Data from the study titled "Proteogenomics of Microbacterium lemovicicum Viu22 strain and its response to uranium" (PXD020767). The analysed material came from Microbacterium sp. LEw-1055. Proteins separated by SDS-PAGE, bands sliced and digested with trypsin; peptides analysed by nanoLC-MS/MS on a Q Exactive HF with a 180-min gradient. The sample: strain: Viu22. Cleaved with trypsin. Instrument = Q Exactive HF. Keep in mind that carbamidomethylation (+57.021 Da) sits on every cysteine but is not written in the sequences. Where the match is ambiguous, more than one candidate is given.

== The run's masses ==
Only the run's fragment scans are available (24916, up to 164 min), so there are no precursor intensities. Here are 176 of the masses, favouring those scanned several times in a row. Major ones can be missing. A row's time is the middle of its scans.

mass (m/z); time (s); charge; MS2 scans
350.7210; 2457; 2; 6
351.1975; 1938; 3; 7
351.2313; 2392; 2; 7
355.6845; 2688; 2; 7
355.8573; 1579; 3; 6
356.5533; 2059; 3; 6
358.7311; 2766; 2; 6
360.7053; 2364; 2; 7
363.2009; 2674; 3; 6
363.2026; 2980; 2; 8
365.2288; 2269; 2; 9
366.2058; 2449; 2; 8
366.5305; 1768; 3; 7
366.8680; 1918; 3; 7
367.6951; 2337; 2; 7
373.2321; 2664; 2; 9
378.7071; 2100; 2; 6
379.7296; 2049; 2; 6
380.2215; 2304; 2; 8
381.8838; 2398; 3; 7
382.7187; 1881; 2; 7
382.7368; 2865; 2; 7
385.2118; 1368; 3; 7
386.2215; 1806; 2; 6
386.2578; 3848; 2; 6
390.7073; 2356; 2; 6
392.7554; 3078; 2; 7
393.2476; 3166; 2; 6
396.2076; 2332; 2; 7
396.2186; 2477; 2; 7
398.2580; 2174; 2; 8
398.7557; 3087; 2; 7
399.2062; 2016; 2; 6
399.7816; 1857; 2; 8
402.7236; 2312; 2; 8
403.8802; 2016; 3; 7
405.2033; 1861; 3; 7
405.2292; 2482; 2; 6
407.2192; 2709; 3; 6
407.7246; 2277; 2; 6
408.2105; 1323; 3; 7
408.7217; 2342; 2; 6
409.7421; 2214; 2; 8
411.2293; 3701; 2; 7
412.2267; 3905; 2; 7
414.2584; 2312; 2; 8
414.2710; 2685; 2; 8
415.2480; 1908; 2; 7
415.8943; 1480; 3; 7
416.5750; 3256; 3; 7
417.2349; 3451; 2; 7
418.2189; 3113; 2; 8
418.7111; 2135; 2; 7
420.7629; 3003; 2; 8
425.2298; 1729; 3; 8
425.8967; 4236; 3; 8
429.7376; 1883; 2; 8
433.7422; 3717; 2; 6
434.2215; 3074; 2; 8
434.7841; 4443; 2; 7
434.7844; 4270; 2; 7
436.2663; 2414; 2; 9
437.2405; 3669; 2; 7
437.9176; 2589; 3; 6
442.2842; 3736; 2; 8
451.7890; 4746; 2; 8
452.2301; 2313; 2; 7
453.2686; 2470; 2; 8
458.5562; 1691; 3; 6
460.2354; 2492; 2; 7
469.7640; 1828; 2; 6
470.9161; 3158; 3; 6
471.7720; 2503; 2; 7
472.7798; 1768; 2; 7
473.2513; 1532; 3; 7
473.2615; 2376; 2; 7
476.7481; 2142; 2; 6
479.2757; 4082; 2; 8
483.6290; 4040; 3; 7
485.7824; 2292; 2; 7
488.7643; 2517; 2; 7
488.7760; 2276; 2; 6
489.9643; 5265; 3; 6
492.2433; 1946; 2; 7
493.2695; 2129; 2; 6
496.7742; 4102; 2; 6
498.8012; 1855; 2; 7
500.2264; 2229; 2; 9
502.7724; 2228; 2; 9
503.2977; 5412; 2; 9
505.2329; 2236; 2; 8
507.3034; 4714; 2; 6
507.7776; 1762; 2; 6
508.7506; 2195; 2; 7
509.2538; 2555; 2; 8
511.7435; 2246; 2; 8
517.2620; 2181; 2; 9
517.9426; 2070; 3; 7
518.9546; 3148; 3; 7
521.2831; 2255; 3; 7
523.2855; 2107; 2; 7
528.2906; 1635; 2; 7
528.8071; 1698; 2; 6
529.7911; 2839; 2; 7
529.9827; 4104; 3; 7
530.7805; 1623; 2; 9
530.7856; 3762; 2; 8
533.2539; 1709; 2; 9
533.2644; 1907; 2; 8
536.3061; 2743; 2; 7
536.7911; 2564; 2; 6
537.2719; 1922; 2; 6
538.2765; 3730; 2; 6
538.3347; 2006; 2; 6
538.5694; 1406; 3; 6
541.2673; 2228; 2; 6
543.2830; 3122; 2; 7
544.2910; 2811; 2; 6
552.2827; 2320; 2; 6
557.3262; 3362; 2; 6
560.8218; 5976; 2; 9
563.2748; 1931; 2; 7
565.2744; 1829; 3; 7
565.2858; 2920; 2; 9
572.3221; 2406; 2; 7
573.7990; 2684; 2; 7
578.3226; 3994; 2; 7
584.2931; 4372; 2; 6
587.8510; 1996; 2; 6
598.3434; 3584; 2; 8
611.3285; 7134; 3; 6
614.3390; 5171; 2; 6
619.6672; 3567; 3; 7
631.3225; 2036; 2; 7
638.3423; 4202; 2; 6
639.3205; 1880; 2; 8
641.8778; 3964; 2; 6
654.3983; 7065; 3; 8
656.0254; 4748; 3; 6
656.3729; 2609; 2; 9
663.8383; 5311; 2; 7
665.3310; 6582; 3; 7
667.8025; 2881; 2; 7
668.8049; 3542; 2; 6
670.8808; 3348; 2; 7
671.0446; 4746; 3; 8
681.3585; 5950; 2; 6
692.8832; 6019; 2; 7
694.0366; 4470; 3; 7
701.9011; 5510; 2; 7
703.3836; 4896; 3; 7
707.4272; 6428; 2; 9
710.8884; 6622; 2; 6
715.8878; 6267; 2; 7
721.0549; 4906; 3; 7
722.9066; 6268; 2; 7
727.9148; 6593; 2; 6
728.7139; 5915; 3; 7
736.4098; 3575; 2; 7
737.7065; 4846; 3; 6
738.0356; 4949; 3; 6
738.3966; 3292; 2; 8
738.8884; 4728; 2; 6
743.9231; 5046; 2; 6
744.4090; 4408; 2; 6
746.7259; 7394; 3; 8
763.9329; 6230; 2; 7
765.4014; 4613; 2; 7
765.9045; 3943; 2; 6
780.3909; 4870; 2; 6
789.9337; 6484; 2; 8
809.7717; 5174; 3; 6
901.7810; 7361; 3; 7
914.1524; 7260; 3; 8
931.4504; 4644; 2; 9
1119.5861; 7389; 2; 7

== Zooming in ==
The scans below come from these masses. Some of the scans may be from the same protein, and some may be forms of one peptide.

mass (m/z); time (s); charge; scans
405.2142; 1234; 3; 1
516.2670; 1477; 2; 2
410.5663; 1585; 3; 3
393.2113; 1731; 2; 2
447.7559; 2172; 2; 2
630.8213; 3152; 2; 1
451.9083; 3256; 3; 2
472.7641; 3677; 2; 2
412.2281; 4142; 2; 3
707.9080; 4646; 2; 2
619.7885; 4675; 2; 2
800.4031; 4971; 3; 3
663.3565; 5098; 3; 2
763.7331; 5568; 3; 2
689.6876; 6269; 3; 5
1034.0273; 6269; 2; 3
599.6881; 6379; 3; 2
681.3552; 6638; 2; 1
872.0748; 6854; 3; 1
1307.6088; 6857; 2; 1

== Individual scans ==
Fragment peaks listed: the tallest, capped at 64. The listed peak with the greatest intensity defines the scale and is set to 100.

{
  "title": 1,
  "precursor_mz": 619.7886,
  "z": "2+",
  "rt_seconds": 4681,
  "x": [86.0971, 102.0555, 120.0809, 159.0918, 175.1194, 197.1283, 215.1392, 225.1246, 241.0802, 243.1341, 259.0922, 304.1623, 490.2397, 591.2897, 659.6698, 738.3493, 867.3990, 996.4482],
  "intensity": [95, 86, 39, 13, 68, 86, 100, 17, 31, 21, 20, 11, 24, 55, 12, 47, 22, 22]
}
Sequences that fit:
1. ELEEFTWER (prob. 0.99)
Peak identities: 175.1194 [y1] | 304.1623 [y2] | 490.2397 [y3] | 591.2897 [y4] | 738.3493 [y5] | 867.3990 [y6] | 996.4482 [y7] | 243.1341 [b2] | 225.1246 [b2-H2O] | 102.0555 [a1] | 215.1392 [a2] | 241.0802 [internal EE-H2O] | 259.0922 [internal EE] | 86.0971 [immonium L/I] | 120.0809 [immonium F] | 159.0918 [immonium W]

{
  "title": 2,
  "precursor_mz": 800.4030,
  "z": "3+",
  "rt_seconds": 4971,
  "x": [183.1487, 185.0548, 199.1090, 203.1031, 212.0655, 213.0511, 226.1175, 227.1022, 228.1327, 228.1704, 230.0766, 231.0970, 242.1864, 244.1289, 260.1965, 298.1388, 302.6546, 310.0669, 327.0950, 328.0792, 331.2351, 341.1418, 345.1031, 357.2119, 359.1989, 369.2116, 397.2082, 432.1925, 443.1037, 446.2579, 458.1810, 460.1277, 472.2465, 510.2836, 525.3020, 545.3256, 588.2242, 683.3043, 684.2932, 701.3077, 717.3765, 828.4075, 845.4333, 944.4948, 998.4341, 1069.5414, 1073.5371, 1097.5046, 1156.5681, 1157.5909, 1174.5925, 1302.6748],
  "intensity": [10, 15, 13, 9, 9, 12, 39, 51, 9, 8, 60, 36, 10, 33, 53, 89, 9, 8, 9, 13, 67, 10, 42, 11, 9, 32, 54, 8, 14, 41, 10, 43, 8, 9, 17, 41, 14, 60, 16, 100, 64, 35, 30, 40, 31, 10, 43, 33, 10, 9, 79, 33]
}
Sequences that fit:
1. DNDDKLPEAVKTEVQGDVDALK (prob. 0.99)
Peak identities: 260.1965 [y2] | 331.2351 [y3] | 446.2579 [y4] | 545.3256 [y5] | 717.3765 [y7] | 845.4333 [y8] | 944.4948 [y9] | 1073.5371 [y10] | 1174.5925 [y11] | 1302.6748 [y12] | 230.0766 [b2] | 345.1031 [b3] | 460.1277 [b4] | 588.2242 [b5] | 701.3077 [b6] | 998.4341 [b9] | 1097.5046 [b10] | 242.1864 [y2-H2O] | 828.4075 [y8-NH3] | 1156.5681 [y11-H2O] | 212.0655 [b2-H2O] | 213.0511 [b2-NH3] | 327.0950 [b3-H2O] | 328.0792 [b3-NH3] | 443.1037 [b4-NH3] | 683.3043 [b6-H2O] | 684.2932 [b6-NH3] | 199.1090 [internal PE-CO] | 203.1031 [internal TE-CO] | 227.1022 [internal PE] | 228.1327 [internal VQ] | 228.1704 [internal VK] | 231.0970 [internal TE] | 244.1289 [internal DK] | 298.1388 [internal PEA] | 357.2119 [internal DKL] | 397.2082 [internal PEAV] | 525.3020 [internal PEAVK]

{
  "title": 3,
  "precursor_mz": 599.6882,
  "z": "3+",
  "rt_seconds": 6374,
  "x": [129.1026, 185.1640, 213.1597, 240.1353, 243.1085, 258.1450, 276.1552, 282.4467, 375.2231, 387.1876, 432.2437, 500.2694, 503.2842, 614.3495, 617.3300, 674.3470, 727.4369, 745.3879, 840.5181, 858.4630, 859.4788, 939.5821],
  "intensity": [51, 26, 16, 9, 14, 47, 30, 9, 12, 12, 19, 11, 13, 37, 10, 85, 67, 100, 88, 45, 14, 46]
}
Sequences that fit:
1. KVSLADLIVLAGNAGVEK (prob. 0.99)
Peak identities: 276.1552 [y2] | 375.2231 [y3] | 432.2437 [y4] | 503.2842 [y5] | 617.3300 [y6] | 674.3470 [y7] | 745.3879 [y8] | 858.4630 [y9] | 614.3495 [b6] | 727.4369 [b7] | 840.5181 [b8] | 939.5821 [b9] | 129.1026 [y1-H2O] | 258.1450 [y2-H2O] | 185.1640 [internal IV-CO] | 213.1597 [internal IV] | 243.1085 [internal AGN] | 387.1876 [internal SLAD]

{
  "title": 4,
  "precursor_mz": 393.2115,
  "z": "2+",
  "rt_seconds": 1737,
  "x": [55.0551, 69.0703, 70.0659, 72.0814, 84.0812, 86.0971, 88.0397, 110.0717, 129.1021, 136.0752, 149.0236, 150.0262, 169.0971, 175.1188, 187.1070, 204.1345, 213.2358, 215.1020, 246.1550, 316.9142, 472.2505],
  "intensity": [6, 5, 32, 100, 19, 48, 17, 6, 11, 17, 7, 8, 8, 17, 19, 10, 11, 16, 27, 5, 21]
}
Sequences that fit:
1. VDVPEAR (prob. 0.95)
Peak identities: 175.1188 [y1] | 246.1550 [y2] | 472.2505 [y4] | 215.1020 [b2] | 187.1070 [a2] | 70.0659 [immonium P] | 72.0814 [immonium V] | 88.0397 [immonium D]

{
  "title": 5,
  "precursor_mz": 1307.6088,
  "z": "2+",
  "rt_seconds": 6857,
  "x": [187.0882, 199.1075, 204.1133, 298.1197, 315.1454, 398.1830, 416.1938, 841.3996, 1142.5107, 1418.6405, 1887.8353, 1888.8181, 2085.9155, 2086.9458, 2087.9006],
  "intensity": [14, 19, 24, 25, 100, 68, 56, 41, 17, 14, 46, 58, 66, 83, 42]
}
Sequences that fit:
1. WQTLPTPTGDVFEWDESSTYVR (prob. 0.90)
Peak identities: 841.3996 [y7] | 1142.5107 [y9] | 1418.6405 [y11] | 1887.8353 [y16] | 2085.9155 [y18] | 315.1454 [b2] | 416.1938 [b3] | 298.1197 [b2-NH3] | 398.1830 [b3-H2O] | 199.1075 [internal PT]

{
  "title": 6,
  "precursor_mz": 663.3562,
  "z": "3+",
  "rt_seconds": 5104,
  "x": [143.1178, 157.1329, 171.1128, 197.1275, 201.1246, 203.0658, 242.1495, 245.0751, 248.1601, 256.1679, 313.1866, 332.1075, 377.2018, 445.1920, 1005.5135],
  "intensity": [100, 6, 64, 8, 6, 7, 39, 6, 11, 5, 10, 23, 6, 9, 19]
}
Sequences that fit:
1. AVAAISDELLNSAKEVETK (prob. 0.90)
Peak identities: 248.1601 [y2] | 377.2018 [y3] | 1005.5135 [y9] | 171.1128 [b2] | 242.1495 [b3] | 313.1866 [b4] | 143.1178 [a2] | 201.1246 [internal IS] | 203.0658 [internal SD] | 245.0751 [internal DE] | 332.1075 [internal SDE] | 445.1920 [internal ISDE]

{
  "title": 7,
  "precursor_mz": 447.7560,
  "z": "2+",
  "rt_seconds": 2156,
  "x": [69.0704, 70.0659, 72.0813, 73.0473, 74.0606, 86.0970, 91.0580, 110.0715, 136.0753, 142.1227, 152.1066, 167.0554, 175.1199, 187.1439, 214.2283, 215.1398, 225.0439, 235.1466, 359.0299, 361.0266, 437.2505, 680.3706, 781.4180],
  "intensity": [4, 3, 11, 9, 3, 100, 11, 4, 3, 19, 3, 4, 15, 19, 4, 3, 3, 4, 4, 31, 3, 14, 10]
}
Sequences that fit:
1. ITGSVYVR (prob. 0.99)
Peak identities: 175.1199 [y1] | 437.2505 [y3] | 680.3706 [y6] | 781.4180 [y7] | 215.1398 [b2] | 187.1439 [a2] | 72.0813 [immonium V] | 74.0606 [immonium T] | 86.0970 [immonium L/I] | 136.0753 [immonium Y]

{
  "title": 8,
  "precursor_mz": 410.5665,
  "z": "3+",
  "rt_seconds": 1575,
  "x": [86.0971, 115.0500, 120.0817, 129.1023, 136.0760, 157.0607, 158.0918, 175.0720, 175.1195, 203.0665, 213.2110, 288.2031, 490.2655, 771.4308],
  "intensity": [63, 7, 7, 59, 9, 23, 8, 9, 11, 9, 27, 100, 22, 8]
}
Sequences that fit:
1. SDKKPALSDLR (prob. 0.99)
Peak identities: 175.1195 [y1] | 288.2031 [y2] | 490.2655 [y4] | 771.4308 [y7] | 203.0665 [b2] | 158.0918 [y1-NH3] | 175.0720 [a2] | 86.0971 [immonium L/I]

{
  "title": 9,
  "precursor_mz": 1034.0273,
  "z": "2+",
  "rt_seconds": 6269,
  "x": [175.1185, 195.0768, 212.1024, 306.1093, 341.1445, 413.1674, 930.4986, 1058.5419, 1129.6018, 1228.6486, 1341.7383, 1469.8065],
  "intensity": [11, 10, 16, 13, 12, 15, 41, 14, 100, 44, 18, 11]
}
Sequences that fit:
1. NPEADAQLVAQGVAEQLSAR (prob. 0.90)
Peak identities: 175.1185 [y1] | 930.4986 [y9] | 1058.5419 [y10] | 1129.6018 [y11] | 1228.6486 [y12] | 1341.7383 [y13] | 1469.8065 [y14] | 212.1024 [b2] | 341.1445 [b3] | 195.0768 [b2-NH3] | 413.1674 [internal PEAD]

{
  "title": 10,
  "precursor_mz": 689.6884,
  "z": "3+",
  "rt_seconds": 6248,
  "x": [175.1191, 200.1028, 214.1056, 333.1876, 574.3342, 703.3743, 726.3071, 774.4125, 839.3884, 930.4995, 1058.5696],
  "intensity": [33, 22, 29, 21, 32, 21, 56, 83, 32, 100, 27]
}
Sequences that fit:
1. NPEADAQLVAQGVAEQLSAR (prob. 0.90)
Peak identities: 175.1191 [y1] | 333.1876 [y3] | 574.3342 [y5] | 703.3743 [y6] | 774.4125 [y7] | 930.4995 [y9] | 1058.5696 [y10] | 726.3071 [b7] | 839.3884 [b8] | 200.1028 [internal AQ]

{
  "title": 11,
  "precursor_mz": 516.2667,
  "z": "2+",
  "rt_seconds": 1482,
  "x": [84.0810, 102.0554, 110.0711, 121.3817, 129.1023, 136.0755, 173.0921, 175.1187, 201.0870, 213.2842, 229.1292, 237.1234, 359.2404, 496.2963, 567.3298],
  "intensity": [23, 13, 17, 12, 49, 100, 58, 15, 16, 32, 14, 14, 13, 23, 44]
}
Sequences that fit:
1. EAYTAHIAR (prob. 0.99)
Peak identities: 175.1187 [y1] | 359.2404 [y3] | 496.2963 [y4] | 567.3298 [y5] | 201.0870 [b2] | 229.1292 [y2-NH3] | 102.0554 [a1] | 173.0921 [a2] | 110.0711 [immonium H] | 136.0755 [immonium Y]

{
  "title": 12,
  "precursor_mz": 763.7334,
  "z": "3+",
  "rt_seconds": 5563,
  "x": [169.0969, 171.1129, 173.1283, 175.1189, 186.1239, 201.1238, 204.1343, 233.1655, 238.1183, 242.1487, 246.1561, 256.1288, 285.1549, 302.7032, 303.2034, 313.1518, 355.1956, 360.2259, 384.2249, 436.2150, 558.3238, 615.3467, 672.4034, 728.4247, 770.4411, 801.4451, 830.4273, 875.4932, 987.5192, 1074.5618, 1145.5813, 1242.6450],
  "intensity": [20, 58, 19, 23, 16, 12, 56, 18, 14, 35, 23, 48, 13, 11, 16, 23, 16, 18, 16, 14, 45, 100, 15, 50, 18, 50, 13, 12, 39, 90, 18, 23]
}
Sequences that fit:
1. AGISDPDRPTGSFLFLGPTGVGK (prob. 0.90)
Peak identities: 204.1343 [y2] | 303.2034 [y3] | 360.2259 [y4] | 558.3238 [y6] | 615.3467 [y7] | 728.4247 [y8] | 875.4932 [y9] | 242.1487 [b3] | 186.1239 [y2-H2O] | 238.1183 [internal PTG-H2O] | 256.1288 [internal PTG] | 313.1518 [internal GPTG] | 355.1956 [internal PTGV]

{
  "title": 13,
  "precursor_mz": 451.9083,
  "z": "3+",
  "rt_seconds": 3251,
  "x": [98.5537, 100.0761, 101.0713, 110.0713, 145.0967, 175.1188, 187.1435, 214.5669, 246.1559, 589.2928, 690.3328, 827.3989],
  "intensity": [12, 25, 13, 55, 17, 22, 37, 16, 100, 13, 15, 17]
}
Sequences that fit:
1. ATLLQHTLDDAR (prob. 0.90)
Peak identities: 175.1188 [y1] | 246.1559 [y2] | 589.2928 [y5] | 827.3989 [y7] | 145.0967 [a2] | 101.0713 [immonium Q] | 110.0713 [immonium H]

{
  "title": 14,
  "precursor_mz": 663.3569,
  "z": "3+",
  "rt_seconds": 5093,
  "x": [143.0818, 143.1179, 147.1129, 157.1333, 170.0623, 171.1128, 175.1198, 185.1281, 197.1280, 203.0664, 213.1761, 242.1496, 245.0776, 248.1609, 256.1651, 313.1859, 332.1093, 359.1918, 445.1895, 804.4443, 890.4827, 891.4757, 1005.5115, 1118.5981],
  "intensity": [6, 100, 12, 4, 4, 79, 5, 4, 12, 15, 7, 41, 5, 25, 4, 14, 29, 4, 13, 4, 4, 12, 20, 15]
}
The same precursor as scan 6 and at about the same time. Recurring here: that scan's b2, b3, b4, y2 and y9.
Sequences that fit:
1. AVAAISDELLNSAKEVETK (prob. 0.99)
Peak identities: 147.1129 [y1] | 248.1609 [y2] | 804.4443 [y7] | 891.4757 [y8] | 1005.5115 [y9] | 1118.5981 [y10] | 171.1128 [b2] | 242.1496 [b3] | 313.1859 [b4] | 359.1918 [y3-H2O] | 143.1179 [a2] | 143.0818 [internal AA] | 157.1333 [internal AI-CO] | 185.1281 [internal AI] | 203.0664 [internal SD] | 245.0776 [internal DE] | 256.1651 [internal AAI] | 332.1093 [internal SDE] | 445.1895 [internal ISDE]

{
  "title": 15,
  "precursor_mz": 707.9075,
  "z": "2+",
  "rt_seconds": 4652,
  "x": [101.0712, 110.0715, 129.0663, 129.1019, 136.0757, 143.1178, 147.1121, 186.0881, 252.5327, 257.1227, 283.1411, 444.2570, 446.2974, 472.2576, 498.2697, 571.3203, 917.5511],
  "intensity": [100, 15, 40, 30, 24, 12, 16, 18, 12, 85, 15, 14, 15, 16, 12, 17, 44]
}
Sequences that fit:
1. AGQVAAPFAGVVTVK (prob. 0.90)
Peak identities: 147.1121 [y1] | 446.2974 [y4] | 917.5511 [y9] | 129.0663 [b2] | 257.1227 [b3] | 498.2697 [b6] | 129.1019 [y1-H2O] | 101.0712 [a2] | 186.0881 [internal GQ] | 472.2576 [internal PFAGV]

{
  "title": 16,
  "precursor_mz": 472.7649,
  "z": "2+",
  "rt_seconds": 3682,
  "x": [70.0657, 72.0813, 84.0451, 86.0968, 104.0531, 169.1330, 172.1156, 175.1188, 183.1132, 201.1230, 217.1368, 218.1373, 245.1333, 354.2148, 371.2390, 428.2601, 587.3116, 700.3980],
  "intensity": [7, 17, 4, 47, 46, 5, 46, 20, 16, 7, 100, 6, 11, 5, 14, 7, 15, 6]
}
Sequences that fit:
1. MLLDTPVR (prob. 0.98)
Peak identities: 175.1188 [y1] | 371.2390 [y3] | 587.3116 [y5] | 700.3980 [y6] | 245.1333 [b2] | 354.2148 [y3-NH3] | 217.1368 [a2] | 70.0657 [immonium P] | 72.0813 [immonium V] | 86.0968 [immonium L/I] | 104.0531 [immonium M]

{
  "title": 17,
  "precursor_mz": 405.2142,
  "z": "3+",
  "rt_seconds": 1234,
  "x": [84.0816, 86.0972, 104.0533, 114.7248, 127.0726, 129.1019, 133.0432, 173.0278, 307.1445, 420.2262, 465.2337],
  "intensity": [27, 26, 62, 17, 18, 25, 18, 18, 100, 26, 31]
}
Sequences that fit:
1. RHGNVMVICK (prob. 0.90)
Peak identities: 307.1445 [y2] | 420.2262 [y3] | 465.2337 [b4] | 129.1019 [y1-H2O] | 84.0816 [immonium K-NH3] | 86.0972 [immonium L/I] | 104.0533 [immonium M] | 133.0432 [immonium C(cam)]

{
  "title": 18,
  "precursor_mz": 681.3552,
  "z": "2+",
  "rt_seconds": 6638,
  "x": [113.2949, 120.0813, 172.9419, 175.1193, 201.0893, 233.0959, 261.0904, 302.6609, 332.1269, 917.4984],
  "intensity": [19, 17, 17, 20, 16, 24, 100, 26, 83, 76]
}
Sequences that fit:
1. MEALPFGIAAWR (prob. 0.90)
Peak identities: 175.1193 [y1] | 917.4984 [y8] | 261.0904 [b2] | 332.1269 [b3] | 233.0959 [a2] | 120.0813 [immonium F]

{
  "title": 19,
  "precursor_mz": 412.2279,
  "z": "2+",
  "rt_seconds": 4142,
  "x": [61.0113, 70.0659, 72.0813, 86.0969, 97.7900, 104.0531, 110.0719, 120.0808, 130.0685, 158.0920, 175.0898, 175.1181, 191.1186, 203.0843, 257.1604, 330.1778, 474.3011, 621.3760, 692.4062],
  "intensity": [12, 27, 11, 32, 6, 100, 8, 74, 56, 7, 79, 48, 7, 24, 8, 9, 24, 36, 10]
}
Sequences that fit:
1. MAFSLVR (prob. 0.99)
Peak identities: 175.1181 [y1] | 474.3011 [y4] | 692.4062 [y6] | 203.0843 [b2] | 158.0920 [y1-NH3] | 257.1604 [y2-NH3] | 175.0898 [a2] | 72.0813 [immonium V] | 86.0969 [immonium L/I] | 104.0531 [immonium M] | 120.0808 [immonium F]

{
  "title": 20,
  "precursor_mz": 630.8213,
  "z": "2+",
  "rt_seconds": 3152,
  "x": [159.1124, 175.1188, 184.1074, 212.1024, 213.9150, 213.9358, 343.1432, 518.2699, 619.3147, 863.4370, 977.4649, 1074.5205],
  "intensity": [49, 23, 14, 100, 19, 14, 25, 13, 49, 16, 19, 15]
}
Sequences that fit:
1. SVPNMLTAGSQR (prob. 0.99)
Peak identities: 175.1188 [y1] | 518.2699 [y5] | 619.3147 [y6] | 863.4370 [y8] | 977.4649 [y9] | 1074.5205 [y10] | 159.1124 [a2] | 184.1074 [internal PN-CO] | 212.1024 [internal PN] | 343.1432 [internal PNM]

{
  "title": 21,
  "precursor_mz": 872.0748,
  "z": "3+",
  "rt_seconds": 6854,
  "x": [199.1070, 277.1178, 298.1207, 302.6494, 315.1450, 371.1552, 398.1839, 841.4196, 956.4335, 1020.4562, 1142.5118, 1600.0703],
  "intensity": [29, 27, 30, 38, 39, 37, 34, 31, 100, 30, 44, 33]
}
Sequences that fit:
1. WQTLPTPTGDVFEWDESSTYVR (prob. 0.60)
Peak identities: 841.4196 [y7] | 956.4335 [y8] | 1142.5118 [y9] | 315.1450 [b2] | 298.1207 [b2-NH3] | 398.1839 [b3-H2O] | 199.1070 [internal PT] | 277.1178 [internal FE] | 371.1552 [internal PTGD]

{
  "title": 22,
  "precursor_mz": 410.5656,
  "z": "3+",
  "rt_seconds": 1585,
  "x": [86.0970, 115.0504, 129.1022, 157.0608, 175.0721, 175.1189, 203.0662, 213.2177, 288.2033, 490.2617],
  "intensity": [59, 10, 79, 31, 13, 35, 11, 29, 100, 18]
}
Same precursor as scan 8 and at about the same time. The peaks in common include scan 8's b2, y1, y2 and y4.
Sequences that fit:
1. SDKKPALSDLR (prob. 0.90)
Peak identities: 175.1189 [y1] | 288.2033 [y2] | 490.2617 [y4] | 203.0662 [b2] | 175.0721 [a2] | 86.0970 [immonium L/I]

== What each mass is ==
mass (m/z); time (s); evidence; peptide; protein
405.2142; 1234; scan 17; RHGNVMVICK; -
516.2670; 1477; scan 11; EAYTAHIAR; -
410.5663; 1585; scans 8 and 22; SDKKPALSDLR; -
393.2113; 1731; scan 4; VDVPEAR; -
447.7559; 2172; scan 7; ITGSVYVR; -
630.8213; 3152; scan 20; SVPNMLTAGSQR; -
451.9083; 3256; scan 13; ATLLQHTLDDAR; -
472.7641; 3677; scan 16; MLLDTPVR; -
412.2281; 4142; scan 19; MAFSLVR; Lipoprotein (A0A4Y3QIA0)
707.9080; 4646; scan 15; AGQVAAPFAGVVTVK; -
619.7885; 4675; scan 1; ELEEFTWER; -
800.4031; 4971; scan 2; DNDDKLPEAVKTEVQGDVDALK; -
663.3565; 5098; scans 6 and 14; AVAAISDELLNSAKEVETK; -
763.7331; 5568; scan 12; AGISDPDRPTGSFLFLGPTGVGK; -
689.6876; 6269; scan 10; NPEADAQLVAQGVAEQLSAR; rpsC
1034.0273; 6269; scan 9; NPEADAQLVAQGVAEQLSAR; rpsC
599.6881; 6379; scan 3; KVSLADLIVLAGNAGVEK; -
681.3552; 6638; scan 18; MEALPFGIAAWR; -
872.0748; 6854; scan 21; WQTLPTPTGDVFEWDESSTYVR (uncertain); -
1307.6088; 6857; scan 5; WQTLPTPTGDVFEWDESSTYVR; -